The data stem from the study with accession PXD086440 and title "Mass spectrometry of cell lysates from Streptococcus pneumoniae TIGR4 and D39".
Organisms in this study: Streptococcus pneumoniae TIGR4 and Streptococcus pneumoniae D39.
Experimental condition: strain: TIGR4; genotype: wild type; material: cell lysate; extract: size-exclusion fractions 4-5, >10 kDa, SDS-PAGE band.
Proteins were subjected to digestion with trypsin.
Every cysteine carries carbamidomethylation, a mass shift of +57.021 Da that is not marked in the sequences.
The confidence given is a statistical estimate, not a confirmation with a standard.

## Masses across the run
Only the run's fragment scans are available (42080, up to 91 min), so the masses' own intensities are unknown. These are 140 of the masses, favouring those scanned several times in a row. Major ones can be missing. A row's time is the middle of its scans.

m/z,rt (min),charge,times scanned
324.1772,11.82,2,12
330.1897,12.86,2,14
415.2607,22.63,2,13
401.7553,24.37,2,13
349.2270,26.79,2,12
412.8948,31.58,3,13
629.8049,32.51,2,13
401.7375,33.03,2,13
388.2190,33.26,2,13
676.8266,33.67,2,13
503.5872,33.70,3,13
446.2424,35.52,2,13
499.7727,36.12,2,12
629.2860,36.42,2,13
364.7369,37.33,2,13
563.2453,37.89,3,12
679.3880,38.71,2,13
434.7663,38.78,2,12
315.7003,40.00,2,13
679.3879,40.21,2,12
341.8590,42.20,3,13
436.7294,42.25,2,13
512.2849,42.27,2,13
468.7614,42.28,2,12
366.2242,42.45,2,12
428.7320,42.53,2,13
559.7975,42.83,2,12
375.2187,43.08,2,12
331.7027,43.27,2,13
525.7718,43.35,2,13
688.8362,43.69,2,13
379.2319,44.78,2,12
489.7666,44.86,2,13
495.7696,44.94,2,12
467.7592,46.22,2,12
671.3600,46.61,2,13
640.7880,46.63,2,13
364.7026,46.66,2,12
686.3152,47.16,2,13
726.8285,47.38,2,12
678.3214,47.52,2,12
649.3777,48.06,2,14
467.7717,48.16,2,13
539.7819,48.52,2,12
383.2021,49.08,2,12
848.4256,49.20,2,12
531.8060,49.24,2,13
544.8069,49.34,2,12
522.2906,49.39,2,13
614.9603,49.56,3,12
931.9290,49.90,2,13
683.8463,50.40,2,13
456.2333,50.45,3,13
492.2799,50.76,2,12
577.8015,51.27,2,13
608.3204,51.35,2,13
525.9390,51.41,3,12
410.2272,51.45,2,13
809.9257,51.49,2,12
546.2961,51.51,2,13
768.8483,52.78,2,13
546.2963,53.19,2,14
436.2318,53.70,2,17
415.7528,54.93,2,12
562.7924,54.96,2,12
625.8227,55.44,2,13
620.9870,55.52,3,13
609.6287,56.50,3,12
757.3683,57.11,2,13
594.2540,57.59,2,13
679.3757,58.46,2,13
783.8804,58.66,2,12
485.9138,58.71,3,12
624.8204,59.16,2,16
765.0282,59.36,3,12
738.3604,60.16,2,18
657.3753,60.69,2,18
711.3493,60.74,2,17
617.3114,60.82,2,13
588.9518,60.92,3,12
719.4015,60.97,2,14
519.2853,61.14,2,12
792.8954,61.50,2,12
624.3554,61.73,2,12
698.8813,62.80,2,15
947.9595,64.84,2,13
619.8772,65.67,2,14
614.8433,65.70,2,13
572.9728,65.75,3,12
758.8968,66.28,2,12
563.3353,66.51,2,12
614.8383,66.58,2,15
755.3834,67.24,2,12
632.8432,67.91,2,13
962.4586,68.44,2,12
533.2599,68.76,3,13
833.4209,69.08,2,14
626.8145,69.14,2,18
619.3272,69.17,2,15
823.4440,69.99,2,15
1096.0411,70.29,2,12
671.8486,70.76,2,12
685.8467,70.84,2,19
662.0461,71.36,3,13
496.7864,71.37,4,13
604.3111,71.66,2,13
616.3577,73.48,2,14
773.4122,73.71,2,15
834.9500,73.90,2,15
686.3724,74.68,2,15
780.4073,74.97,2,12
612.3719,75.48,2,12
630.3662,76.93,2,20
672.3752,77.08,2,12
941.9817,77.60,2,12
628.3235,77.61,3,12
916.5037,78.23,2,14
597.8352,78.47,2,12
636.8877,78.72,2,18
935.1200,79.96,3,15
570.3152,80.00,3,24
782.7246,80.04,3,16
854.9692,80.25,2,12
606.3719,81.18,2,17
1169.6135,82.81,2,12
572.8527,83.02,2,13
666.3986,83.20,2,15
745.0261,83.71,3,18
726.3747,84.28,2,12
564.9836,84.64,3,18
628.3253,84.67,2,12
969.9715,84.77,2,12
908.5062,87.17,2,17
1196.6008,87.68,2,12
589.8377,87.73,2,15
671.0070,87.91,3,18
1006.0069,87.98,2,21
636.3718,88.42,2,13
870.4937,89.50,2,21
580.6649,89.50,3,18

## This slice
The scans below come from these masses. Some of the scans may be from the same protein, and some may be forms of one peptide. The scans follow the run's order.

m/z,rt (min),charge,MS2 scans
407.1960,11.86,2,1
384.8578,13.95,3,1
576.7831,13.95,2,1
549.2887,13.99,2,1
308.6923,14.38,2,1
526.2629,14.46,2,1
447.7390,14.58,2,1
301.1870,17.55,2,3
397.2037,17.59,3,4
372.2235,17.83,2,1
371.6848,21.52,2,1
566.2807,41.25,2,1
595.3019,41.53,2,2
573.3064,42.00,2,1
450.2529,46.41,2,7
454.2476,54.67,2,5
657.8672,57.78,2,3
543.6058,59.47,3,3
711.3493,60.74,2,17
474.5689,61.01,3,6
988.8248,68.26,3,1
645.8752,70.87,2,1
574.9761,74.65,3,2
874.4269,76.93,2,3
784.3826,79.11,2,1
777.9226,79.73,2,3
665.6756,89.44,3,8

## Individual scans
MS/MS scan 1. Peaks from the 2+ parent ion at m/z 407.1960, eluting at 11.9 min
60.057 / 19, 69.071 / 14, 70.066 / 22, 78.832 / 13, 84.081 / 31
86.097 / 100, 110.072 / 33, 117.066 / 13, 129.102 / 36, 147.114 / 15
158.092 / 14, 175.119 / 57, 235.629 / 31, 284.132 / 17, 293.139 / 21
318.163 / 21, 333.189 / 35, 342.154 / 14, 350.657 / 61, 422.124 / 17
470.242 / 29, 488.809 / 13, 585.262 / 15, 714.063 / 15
Peak annotations: 175.119 y1 +R | 333.189 y3 +SA | 470.242 y4 +H | 235.629 y4^2 | 293.139 y5^2 +D | 350.657 y6^2 +D | 158.092 y1-17 | 284.132 y5-18^2 | 86.097 imm L/I | 110.072 imm H
Best hit: IDDHSAR
Confidence: strong
From: DNA mismatch repair protein MutL (mutL, Q04MR4)

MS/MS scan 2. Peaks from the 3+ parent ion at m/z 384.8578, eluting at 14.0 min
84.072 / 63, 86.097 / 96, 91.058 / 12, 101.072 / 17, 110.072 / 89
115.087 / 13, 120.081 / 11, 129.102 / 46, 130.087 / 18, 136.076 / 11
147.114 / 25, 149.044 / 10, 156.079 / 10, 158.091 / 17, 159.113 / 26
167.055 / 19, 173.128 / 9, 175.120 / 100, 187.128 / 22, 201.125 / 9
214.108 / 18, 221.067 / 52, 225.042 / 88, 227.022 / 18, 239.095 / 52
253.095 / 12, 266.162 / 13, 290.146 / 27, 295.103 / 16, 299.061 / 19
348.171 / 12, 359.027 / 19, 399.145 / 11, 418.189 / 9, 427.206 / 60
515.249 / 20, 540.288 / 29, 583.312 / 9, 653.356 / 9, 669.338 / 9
Peak annotations: 175.120 y1 +R | 290.146 y2 +D | 427.206 y3 +H | 214.108 y3^2 | 540.288 y4 +I | 399.145 b3 +M[+15.9949]NH | 158.091 y1-17 | 86.097 imm L/I | 110.072 imm H
Best hit: M[+15.9949]NHTIIHDR
Confidence: very strong
From: Membrane protein, putative (SPD_1769, A0A0H2ZPQ3)

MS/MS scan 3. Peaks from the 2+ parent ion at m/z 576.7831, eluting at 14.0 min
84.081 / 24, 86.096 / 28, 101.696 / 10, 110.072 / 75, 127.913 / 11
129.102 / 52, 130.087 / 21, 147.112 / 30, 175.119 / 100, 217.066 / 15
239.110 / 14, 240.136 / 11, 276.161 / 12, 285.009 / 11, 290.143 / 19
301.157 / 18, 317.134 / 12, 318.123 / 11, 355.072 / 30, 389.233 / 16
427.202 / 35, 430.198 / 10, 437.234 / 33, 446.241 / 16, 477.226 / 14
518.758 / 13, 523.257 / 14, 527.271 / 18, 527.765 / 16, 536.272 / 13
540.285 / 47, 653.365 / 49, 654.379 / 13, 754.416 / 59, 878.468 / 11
The same neutral mass as scan 2, at another charge and at about the same time. Shared peaks include that scan's y1, y2, y3 and y4.
Peak annotations: 175.119 y1 +R | 290.143 y2 +D | 427.202 y3 +H | 540.285 y4 +I | 653.365 y5 +I | 754.416 y6 +T | 446.241 y7^2 +H | 523.257 y4-17 | 437.234 y7-18^2 | 86.096 imm L/I | 110.072 imm H
Best hit: M[+15.9949]NHTIIHDR
Confidence: very strong
From: Membrane protein, putative (SPD_1769, A0A0H2ZPQ3)

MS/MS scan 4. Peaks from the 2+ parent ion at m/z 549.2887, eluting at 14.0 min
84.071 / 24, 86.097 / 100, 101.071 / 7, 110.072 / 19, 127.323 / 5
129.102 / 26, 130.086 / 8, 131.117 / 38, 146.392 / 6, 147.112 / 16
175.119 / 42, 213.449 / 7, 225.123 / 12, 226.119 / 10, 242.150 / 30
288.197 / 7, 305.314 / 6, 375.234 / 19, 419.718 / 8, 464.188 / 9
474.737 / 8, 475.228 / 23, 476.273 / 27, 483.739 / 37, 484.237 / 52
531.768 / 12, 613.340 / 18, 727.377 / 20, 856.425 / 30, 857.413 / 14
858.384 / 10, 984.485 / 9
Peak annotations: 175.119 y1 +R | 375.234 y3 +SL | 613.340 y5 +HT | 727.377 y6 +N | 856.425 y7 +E | 984.485 y8 +Q | 242.150 b2 +IQ | 483.739 y8-18^2 | 484.237 y8-17^2 | 225.123 b2-17 | 86.097 imm L/I | 101.071 imm Q | 110.072 imm H
Best hit: IQENHTSLR
Confidence: very strong
From: DNA mismatch repair protein MutL (mutL, Q04MR4)

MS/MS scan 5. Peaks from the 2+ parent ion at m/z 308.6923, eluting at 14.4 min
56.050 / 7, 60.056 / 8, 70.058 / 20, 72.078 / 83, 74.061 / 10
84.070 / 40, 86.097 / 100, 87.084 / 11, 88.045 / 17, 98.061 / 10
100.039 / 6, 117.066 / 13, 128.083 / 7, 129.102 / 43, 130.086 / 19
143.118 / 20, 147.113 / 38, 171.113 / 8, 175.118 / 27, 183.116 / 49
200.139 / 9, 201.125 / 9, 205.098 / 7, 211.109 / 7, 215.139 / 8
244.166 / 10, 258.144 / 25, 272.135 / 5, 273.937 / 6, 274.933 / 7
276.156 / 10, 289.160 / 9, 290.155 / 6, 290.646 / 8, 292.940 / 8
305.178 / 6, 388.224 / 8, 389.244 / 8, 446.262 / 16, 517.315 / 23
Peak annotations: nothing assigned
Best hit: unknown

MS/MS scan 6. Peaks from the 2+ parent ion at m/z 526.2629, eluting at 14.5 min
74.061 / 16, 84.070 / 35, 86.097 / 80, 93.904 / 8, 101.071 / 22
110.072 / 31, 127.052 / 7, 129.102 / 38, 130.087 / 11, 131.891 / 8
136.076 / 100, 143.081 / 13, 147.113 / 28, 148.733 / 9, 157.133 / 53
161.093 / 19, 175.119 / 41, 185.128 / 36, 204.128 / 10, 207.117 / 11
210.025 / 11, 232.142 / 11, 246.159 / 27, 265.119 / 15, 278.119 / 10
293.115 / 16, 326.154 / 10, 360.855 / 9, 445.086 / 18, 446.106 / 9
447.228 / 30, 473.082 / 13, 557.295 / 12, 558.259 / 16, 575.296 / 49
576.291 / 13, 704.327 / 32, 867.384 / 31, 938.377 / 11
Peak annotations: 175.119 y1 +R | 232.142 y2 +G | 447.228 y4 +SQ | 575.296 y5 +Q | 704.327 y6 +E | 867.384 y7 +Y | 185.128 b2 +LA | 558.259 y5-17 | 157.133 a2 | 265.119 YE-28 internal | 293.115 YE internal | 86.097 imm L/I | 101.071 imm Q | 136.076 imm Y
Best hit: LAYEQSQGR
Confidence: very strong
From: Membrane protein, putative (SPD_1769, A0A0H2ZPQ3)

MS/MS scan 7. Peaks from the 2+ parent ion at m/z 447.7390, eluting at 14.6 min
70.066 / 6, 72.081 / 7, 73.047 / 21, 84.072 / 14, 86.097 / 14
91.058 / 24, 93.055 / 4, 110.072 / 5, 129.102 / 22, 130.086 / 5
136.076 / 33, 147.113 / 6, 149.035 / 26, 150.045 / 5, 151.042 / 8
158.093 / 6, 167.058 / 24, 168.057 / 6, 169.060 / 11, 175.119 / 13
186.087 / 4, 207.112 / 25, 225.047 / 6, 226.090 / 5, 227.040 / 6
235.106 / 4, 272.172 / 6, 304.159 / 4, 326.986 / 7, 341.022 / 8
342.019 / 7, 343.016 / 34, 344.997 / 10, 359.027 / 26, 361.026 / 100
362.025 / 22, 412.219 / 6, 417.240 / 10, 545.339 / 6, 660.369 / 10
Peak annotations: 175.119 y1 +R | 304.159 y2 +E | 417.240 y3 +L | 545.339 y4 +K | 660.369 y5 +D | 412.219 y6^2 +Y | 235.106 b2 +AY | 158.093 y1-17 | 207.112 a2 | 86.097 imm L/I | 136.076 imm Y
Best hit: AYDKLER
Confidence: very strong
From: DNA mismatch repair protein MutL (mutL, Q04MR4)

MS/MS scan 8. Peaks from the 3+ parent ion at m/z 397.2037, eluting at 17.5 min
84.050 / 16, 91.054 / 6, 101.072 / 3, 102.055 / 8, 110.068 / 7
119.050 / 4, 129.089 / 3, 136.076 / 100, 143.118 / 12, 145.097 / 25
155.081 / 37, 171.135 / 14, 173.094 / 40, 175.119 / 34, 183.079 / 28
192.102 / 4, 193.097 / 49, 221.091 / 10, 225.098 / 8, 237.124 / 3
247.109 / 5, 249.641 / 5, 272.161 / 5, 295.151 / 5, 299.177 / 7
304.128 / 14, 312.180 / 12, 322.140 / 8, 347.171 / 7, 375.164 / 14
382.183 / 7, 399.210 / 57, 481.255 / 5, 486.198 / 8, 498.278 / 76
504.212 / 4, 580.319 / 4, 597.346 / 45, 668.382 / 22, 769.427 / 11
Peak annotations: 175.119 y1 +R | 312.180 y2 +H | 399.210 y3 +S | 498.278 y4 +V | 249.641 y4^2 | 597.346 y5 +V | 299.177 y5^2 | 668.382 y6 +A | 769.427 y7 +T | 295.151 y2-17 | 382.183 y3-17 | 481.255 y4-17 | 580.319 y5-17 | 183.079 b2-18 | 504.212 b5-18 | 102.055 a1 | 173.094 a2 | 193.097 GY-28 internal | 221.091 GY internal | 225.098 SH internal | 272.161 TAV internal | 304.128 GYT-18 internal | 322.140 GYT internal | 136.076 imm Y
Best hit: EAGYTAVVSHR
Confidence: very strong
From: Enolase (eno, Q04KG2)

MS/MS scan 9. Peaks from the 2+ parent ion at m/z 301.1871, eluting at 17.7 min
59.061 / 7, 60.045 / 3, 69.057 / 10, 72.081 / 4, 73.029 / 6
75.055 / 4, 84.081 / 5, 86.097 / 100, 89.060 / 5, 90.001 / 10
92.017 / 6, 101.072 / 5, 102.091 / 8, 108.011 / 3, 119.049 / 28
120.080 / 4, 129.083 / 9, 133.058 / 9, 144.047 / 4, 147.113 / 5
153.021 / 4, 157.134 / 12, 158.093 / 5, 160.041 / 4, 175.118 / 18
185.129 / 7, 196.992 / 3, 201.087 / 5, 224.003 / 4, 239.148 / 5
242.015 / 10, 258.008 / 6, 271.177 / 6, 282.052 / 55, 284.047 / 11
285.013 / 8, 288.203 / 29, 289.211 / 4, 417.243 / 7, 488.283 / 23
Peak annotations: nothing assigned
Best hit: none found

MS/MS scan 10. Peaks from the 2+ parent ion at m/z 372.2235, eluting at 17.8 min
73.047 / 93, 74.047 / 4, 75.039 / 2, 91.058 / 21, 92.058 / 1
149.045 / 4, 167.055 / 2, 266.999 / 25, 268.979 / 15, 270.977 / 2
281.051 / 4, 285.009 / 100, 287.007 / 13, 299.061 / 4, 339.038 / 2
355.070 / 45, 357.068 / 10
Peak annotations: nothing assigned
Best hit: unassigned

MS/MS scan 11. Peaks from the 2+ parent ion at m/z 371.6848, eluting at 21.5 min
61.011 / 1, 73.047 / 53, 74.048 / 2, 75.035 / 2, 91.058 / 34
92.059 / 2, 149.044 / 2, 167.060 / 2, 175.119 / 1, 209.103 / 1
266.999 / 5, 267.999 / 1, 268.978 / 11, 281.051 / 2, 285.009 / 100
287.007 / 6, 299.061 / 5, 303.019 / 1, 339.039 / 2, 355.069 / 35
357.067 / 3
Peak annotations: nothing assigned
Best hit: no confident match

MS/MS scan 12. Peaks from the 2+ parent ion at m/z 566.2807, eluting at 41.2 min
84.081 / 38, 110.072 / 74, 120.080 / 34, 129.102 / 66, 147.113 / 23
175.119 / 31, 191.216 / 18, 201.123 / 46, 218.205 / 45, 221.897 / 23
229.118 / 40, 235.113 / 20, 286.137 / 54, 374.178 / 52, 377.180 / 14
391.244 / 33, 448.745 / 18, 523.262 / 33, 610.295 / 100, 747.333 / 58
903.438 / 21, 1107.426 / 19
Peak annotations: 175.119 y1 +R | 523.262 y4 +FSN | 610.295 y5 +S | 374.178 y6^2 +H | 903.438 y8 +GV | 229.118 b2 +VE | 286.137 b3 +G | 201.123 a2 | 110.072 imm H | 120.080 imm F
Best hit: VEGVHSFSNR
Confidence: very strong
From: General stress protein, Gls24 family protein (SPD_0394, A0A0H2ZNA2)

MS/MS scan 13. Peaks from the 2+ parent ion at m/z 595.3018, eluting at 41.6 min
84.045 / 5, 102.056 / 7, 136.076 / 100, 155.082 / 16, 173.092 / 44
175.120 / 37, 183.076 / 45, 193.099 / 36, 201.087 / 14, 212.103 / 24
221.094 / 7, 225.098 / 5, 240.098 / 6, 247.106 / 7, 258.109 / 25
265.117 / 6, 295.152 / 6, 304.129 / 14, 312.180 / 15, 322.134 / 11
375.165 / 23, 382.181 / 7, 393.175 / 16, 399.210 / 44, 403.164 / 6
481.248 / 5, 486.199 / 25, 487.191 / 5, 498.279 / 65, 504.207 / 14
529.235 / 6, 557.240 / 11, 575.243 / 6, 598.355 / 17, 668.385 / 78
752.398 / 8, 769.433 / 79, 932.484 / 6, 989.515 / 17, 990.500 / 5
Same neutral mass as scan 8, in a different charge state, but 24 min later. Recurring here: scan 8's y1, y2, y3, y4, y6 and y7.
Peak annotations: 175.120 y1 +R | 312.180 y2 +H | 399.210 y3 +S | 498.279 y4 +V | 668.385 y6 +AV | 769.433 y7 +T | 989.515 y9 +GY | 201.087 b2 +EA | 258.109 b3 +G | 295.152 y2-17 | 382.181 y3-17 | 481.248 y4-17 | 183.076 b2-18 | 240.098 b3-18 | 403.164 b4-18 | 504.207 b5-18 | 575.243 b6-18 | 102.056 a1 | 173.092 a2 | 193.099 GY-28 internal | 221.094 GY internal | 225.098 SH internal | 247.106 YT-18 internal | 265.117 YT internal | 393.175 AGYT internal | 84.045 imm E-18 | 136.076 imm Y
Best hit: EAGYTAVVSHR
Confidence: very strong
From: Enolase (eno, Q04KG2)

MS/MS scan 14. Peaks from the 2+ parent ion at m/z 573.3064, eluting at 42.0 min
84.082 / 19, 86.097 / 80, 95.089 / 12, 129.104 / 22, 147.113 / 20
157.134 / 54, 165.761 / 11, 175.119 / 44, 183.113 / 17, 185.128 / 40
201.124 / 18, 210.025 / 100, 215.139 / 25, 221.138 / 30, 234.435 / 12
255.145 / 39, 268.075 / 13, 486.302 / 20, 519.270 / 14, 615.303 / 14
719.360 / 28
Peak annotations: 147.113 y1 +K | 519.270 y4 +EKD | 719.360 y6 +AE | 185.128 b2 +AL | 129.104 y1-18 | 157.134 a2 | 84.082 imm K-17 | 86.097 imm L/I
Best hit: ALLEAEEKDK
Confidence: weak
Alternative assignments: AILEAEEKDK (weak)
I/L variants: identical fragment masses.
From: SP-0191-like C-terminal domain-containing protein (SP_0191, A0A0H2UNC7)

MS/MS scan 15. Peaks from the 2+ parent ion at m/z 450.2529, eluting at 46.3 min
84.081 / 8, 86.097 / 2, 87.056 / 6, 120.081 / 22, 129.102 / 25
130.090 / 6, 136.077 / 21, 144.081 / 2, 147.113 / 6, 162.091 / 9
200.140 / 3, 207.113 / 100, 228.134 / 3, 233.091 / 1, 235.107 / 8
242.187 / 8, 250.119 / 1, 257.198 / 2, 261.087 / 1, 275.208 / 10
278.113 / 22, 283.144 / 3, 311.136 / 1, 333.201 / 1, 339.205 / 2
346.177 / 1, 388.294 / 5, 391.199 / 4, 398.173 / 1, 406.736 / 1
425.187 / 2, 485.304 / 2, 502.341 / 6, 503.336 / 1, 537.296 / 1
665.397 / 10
Peak annotations: 147.113 y1 +K | 275.208 y2 +K | 388.294 y3 +L | 502.341 y4 +N | 665.397 y5 +Y | 333.201 y5^2 | 406.736 y6^2 +F | 235.107 b2 +SF | 398.173 b3 +Y | 129.102 y1-18 | 257.198 y2-18 | 485.304 y4-17 | 207.113 a2 | 200.140 NL-28 internal | 228.134 NL internal | 242.187 LK internal | 250.119 YN-28 internal | 278.113 YN internal | 283.144 FY-28 internal | 311.136 FY internal | 391.199 YNL internal | 84.081 imm K-17 | 86.097 imm L/I | 87.056 imm N | 120.081 imm F | 136.077 imm Y
Best hit: SFYNLKK
Confidence: very strong
From: Enolase (eno, Q04KG2)

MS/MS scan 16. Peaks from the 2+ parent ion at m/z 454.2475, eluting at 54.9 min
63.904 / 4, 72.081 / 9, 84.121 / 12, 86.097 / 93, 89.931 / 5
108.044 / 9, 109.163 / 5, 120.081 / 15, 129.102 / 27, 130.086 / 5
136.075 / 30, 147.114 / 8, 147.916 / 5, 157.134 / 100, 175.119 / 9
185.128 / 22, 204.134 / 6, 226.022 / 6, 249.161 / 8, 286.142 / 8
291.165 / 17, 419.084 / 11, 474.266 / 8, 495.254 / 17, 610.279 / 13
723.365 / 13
Peak annotations: 147.114 y1 +K | 291.165 y3 +GS | 495.254 y5 +GF | 610.279 y6 +D | 723.365 y7 +L | 185.128 b2 +AI | 129.102 y1-18 | 130.086 y1-17 | 157.134 a2 | 286.142 LDG internal | 86.097 imm L/I | 120.081 imm F
Best hit: AILDGFGSK
Confidence: very strong
From: DNA mismatch repair protein MutL (mutL, Q04MR4)

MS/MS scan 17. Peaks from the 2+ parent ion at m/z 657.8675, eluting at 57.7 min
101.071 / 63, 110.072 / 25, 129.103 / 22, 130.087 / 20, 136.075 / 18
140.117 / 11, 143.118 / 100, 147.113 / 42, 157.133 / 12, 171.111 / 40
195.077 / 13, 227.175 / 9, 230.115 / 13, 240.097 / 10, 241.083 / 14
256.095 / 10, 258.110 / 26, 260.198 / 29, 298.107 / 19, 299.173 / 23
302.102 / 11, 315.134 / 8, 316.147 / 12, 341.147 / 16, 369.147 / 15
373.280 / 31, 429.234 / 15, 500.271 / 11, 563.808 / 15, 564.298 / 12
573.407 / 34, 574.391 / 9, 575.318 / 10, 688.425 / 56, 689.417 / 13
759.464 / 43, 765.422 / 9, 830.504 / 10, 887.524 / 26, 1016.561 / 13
Peak annotations: 147.113 y1 +K | 260.198 y2 +I | 373.280 y3 +L | 573.407 y5 +SI | 688.425 y6 +N[+0.9840] | 759.464 y7 +A | 830.504 y8 +A | 887.524 y9 +G | 1016.561 y10 +E | 171.111 b2 +GI | 299.173 b3 +Q | 129.103 y1-18 | 130.087 y1-17 | 500.271 y10-17^2 | 563.808 y11-18^2 | 564.298 y11-17^2 | 143.118 a2 | 227.175 IL internal | 230.115 QE-28 internal | 240.097 QE-18 internal | 258.110 QE internal | 315.134 QEG internal | 429.234 N[+0.9840]SIL internal | 101.071 imm Q
Best hit: GIQEGAAN[+0.9840]SILIK
Confidence: strong
From: Enolase (eno, Q04KG2)

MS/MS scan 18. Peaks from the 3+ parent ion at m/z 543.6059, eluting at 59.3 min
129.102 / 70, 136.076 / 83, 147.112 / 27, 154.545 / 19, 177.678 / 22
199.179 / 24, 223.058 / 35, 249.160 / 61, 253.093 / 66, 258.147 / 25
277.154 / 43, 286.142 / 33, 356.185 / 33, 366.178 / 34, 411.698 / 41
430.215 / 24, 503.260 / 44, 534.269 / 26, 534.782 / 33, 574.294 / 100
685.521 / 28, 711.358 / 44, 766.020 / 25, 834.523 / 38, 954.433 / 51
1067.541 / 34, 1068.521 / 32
Peak annotations: 503.260 y4 | 574.294 y5 +A | 711.358 y6 +H | 356.185 y6^2 | 954.433 y8 +DQ | 1067.541 y9 +I | 534.269 y9^2 | 286.142 b3 +DGL | 411.698 y7-17^2 | 258.147 a3 | 136.076 imm Y
Best hit: DGLYIIDQHAAQER
Confidence: strong
From: DNA mismatch repair protein MutL (mutL, Q04MR4)

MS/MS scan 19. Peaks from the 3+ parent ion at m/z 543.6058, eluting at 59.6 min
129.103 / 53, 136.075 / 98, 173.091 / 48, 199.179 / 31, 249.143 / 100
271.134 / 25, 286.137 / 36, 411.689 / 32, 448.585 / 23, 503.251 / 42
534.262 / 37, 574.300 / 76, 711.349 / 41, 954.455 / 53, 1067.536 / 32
The same precursor as scan 18 and at about the same time. The peaks in common include that scan's b3, y4, y5, y6, y9 and y9^2.
Peak annotations: 503.251 y4 | 574.300 y5 +A | 711.349 y6 +H | 954.455 y8 +DQ | 1067.536 y9 +I | 534.262 y9^2 | 286.137 b3 +DGL | 411.689 y7-17^2 | 136.075 imm Y
Best hit: DGLYIIDQHAAQER
Confidence: strong
From: DNA mismatch repair protein MutL (mutL, Q04MR4)

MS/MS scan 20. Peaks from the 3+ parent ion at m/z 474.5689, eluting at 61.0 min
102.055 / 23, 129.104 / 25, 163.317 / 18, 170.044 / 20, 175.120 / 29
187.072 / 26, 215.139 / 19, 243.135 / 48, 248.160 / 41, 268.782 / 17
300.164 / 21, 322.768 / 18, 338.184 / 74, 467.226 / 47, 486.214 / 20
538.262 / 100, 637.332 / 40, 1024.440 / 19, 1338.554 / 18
Peak annotations: 175.120 y1 +R | 338.184 y2 +Y | 467.226 y3 +E | 538.262 y4 +A | 637.332 y5 +V | 243.135 b2 +IE | 215.139 a2 | 187.072 GE internal | 102.055 imm E
Best hit: IEDQLGEVAEYR
Confidence: very strong
From: Enolase (eno, Q04KG2)

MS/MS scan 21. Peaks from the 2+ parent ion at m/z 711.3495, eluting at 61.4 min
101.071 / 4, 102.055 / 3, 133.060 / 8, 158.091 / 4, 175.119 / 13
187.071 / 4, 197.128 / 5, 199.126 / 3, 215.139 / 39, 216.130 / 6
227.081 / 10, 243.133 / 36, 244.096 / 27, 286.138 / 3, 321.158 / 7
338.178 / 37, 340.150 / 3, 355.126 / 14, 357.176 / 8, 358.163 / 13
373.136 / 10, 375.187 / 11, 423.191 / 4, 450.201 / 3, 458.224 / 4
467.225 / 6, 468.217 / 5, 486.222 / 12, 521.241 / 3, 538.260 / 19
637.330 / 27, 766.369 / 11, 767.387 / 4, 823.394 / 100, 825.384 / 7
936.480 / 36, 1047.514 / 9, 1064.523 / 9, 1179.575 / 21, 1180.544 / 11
Same neutral mass as scan 20, at another charge and at about the same time. Shared peaks include scan 20's b2, y1, y2, y3, y4 and y5.
Peak annotations: 175.119 y1 +R | 338.178 y2 +Y | 467.225 y3 +E | 538.260 y4 +A | 637.330 y5 +V | 766.369 y6 +E | 823.394 y7 +G | 936.480 y8 +L | 1064.523 y9 +Q | 1179.575 y10 +D | 243.133 b2 +IE | 358.163 b3 +D | 486.222 b4 +Q | 158.091 y1-17 | 321.158 y2-17 | 450.201 y3-17 | 521.241 y4-17 | 1047.514 y9-17 | 340.150 b3-18 | 468.217 b4-18 | 215.139 a2 | 458.224 a4 | 187.071 GE internal | 286.138 GEV internal | 355.126 EDQ-18 internal | 357.176 DQL internal | 373.136 EDQ internal | 101.071 imm Q | 102.055 imm E
Best hit: IEDQLGEVAEYR
Confidence: very strong
From: Enolase (eno, Q04KG2)

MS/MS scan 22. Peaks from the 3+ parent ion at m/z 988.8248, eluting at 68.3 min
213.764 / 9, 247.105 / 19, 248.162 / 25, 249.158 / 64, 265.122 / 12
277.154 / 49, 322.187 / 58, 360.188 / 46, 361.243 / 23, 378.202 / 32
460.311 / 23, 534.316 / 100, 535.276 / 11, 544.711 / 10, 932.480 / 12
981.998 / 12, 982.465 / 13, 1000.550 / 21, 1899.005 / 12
Peak annotations: 248.162 y2 +TK | 361.243 y3 +L | 460.311 y4 +V | 277.154 b2 +IY | 378.202 b3 +T | 360.188 b3-18 | 249.158 a2
Best hit: IYTVNGNQIVVDDM[+15.9949]DRDPSDQIVLTK
Confidence: weak
From: Lipoprotein, putative (SPD_0184, A0A0H2ZMT9), if the peptide is right

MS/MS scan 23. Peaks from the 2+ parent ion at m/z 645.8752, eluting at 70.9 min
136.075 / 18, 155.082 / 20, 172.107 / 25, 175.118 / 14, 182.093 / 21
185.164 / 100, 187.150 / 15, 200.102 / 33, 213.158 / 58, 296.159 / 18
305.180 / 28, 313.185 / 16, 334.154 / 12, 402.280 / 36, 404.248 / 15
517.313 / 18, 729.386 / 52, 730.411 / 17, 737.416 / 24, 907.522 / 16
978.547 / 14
Peak annotations: 305.180 y3 +SAK | 404.248 y4 +V | 737.416 y7 +YGL | 907.522 y9 +GI | 978.547 y10 +A | 200.102 b2 +QA | 313.185 b3 +I | 182.093 b2-18 | 296.159 b3-17 | 172.107 a2 | 185.164 LV-28 internal | 213.158 LV internal | 136.075 imm Y
Best hit: QAIAGIYGLVSAK
Confidence: very strong
From: DNA mismatch repair protein MutL (mutL, Q04MR4)

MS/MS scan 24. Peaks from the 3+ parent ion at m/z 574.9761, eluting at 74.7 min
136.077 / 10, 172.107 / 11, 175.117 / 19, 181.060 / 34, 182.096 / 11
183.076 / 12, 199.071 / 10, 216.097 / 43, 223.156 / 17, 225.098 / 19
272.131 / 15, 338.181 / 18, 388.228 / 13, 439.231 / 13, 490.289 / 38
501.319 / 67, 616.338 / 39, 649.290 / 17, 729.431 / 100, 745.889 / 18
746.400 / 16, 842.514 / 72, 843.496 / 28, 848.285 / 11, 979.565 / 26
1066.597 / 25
Peak annotations: 175.117 y1 +R | 388.228 y3 +VN | 501.319 y4 +I | 616.338 y5 +D | 729.431 y6 +I | 842.514 y7 +I | 979.565 y8 +H | 490.289 y8^2 | 1066.597 y9 +S | 216.097 b2 +SQ | 272.131 y2-17 | 745.889 y13-17^2 | 199.071 b2-17 | 225.098 SH internal | 338.181 LSH internal
Best hit: SQQAELSHIIDIVNR
Confidence: very strong
From: DNA mismatch repair protein MutL (mutL, Q04MR4)

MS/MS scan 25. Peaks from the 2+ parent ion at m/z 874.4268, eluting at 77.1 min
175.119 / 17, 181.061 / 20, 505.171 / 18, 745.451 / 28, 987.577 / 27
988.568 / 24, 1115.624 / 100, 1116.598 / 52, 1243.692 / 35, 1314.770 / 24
Peak annotations: 175.119 y1 +R | 745.451 y6 | 987.577 y8 +IE | 1115.624 y10 +GA | 1243.692 y11 +Q | 505.171 b5
Best hit: GSECAQGAIEMVNLIR
Confidence: strong
From: 6,7-dimethyl-8-ribityllumazine synthase (ribH, Q04MR3)

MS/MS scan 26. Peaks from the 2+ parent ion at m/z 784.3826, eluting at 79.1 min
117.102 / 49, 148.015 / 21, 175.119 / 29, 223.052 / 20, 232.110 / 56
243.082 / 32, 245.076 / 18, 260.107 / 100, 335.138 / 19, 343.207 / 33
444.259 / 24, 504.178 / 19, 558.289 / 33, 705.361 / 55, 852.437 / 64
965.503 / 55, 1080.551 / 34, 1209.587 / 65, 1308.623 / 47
Peak annotations: 175.119 y1 +R | 343.207 y3 +PA | 444.259 y4 +T | 558.289 y5 +N | 705.361 y6 +F | 852.437 y7 +F | 965.503 y8 +L | 1080.551 y9 +D | 1209.587 y10 +E | 260.107 b2 +VC | 232.110 a2 | 245.076 ED internal | 504.178 CVED internal
Best hit: VCVEDLFFNTPAR
Confidence: very strong
From: DNA mismatch repair protein MutL (mutL, Q04MR4)

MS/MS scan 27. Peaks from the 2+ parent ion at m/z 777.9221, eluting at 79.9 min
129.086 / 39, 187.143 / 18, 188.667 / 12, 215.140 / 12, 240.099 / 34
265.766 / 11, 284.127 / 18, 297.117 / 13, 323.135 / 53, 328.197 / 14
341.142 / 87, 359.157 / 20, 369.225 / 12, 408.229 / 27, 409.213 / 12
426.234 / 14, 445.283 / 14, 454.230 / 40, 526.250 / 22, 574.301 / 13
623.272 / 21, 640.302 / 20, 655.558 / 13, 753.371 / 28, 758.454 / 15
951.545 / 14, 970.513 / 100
Peak annotations: 445.283 y4 | 758.454 y7 +ALE | 970.513 y9 +PD | 359.157 b3 +EQT | 240.099 b2-18 | 341.142 b3-18 | 454.230 b4-18 | 187.143 TL-28 internal | 215.140 TL internal | 284.127 PDA internal | 526.250 PDALE internal
Best hit: EQTLIPDALENLAK
Confidence: strong
From: DNA mismatch repair protein MutL (mutL, Q04MR4)

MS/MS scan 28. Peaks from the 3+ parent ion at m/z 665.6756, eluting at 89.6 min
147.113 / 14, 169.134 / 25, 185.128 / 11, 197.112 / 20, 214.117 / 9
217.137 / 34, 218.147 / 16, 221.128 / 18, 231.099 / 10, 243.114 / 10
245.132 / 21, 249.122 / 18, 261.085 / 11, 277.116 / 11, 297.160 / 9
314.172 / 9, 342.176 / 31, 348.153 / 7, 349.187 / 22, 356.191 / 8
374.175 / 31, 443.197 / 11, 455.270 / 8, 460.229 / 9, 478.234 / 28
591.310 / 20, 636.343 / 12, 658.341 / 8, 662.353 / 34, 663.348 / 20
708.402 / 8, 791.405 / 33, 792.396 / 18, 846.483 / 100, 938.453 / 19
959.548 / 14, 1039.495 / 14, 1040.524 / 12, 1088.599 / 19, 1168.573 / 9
Peak annotations: 147.113 y1 +K | 218.147 y2 +A | 349.187 y3 +M | 478.234 y4 +E | 591.310 y5 +I | 662.353 y6 +A | 791.405 y7 +E | 938.453 y8 +F | 1039.495 y9 +T | 1168.573 y10 +E | 214.117 b2 +VN | 342.176 b3 +Q | 455.270 b4 +I | 460.229 y4-18 | 708.402 b7-18 | 1040.524 b10-17 | 314.172 EAI internal | 348.153 FEA internal | 356.191 NQI internal | 374.175 IEM internal
Best hit: VNQIGTLTETFEAIEMAK
Confidence: very strong
From: Enolase (eno, Q04KG2)

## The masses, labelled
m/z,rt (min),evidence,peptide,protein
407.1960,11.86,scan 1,IDDHSAR,mutL
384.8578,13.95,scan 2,M[+15.9949]NHTIIHDR,"Membrane protein, putative (A0A0H2ZPQ3)"
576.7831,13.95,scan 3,M[+15.9949]NHTIIHDR,"Membrane protein, putative (A0A0H2ZPQ3)"
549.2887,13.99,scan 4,IQENHTSLR,mutL
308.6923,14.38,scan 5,unassigned,-
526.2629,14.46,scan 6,LAYEQSQGR,"Membrane protein, putative (A0A0H2ZPQ3)"
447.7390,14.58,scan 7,AYDKLER,mutL
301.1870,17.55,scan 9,unassigned,-
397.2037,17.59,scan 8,EAGYTAVVSHR,eno
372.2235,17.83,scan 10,unassigned,-
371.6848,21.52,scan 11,unassigned,-
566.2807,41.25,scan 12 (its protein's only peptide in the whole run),VEGVHSFSNR,"General stress protein, Gls24 family protein (A0A0H2ZNA2) (rests on one peptide)"
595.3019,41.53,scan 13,EAGYTAVVSHR,eno
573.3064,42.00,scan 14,ALLEAEEKDK (I or L uncertain),SP-0191-like C-terminal domain-containing protein (A0A0H2UNC7)
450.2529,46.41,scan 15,SFYNLKK,eno
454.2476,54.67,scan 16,AILDGFGSK,mutL
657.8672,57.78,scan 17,GIQEGAAN[+0.9840]SILIK,eno
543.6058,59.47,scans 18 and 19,DGLYIIDQHAAQER,mutL
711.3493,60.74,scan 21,IEDQLGEVAEYR,eno
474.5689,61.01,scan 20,IEDQLGEVAEYR,eno
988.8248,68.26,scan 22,IYTVNGNQIVVDDM[+15.9949]DRDPSDQIVLTK (uncertain),"Lipoprotein, putative (A0A0H2ZMT9), if the peptide is right"
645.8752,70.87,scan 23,QAIAGIYGLVSAK,mutL
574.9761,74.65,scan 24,SQQAELSHIIDIVNR,mutL
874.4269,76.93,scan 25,GSECAQGAIEMVNLIR,ribH
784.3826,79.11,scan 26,VCVEDLFFNTPAR,mutL
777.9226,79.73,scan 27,EQTLIPDALENLAK,mutL
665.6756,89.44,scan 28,VNQIGTLTETFEAIEMAK,eno

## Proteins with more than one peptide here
- Scans 1, 4, 7, 16, 18, 19, 23, 24, 26 and 27: 9 peptides of DNA mismatch repair protein MutL (mutL, Q04MR4). These scans cover residues 145-157, 163-177, 207-219, 267-275, 328-341, 434-440, 466-479, 593-599 and 636-644 of its 649 residues.
- Scans 2, 3 and 6: 2 peptides of Membrane protein, putative (SPD_1769, A0A0H2ZPQ3). These scans cover residues 9-17 and 195-203 of its 235 residues.
- Scans 8, 13, 15, 17, 20, 21 and 28: 5 peptides of Enolase (eno, Q04KG2). These scans cover residues 331-372, 413-424 and 428-434 of its 434 residues.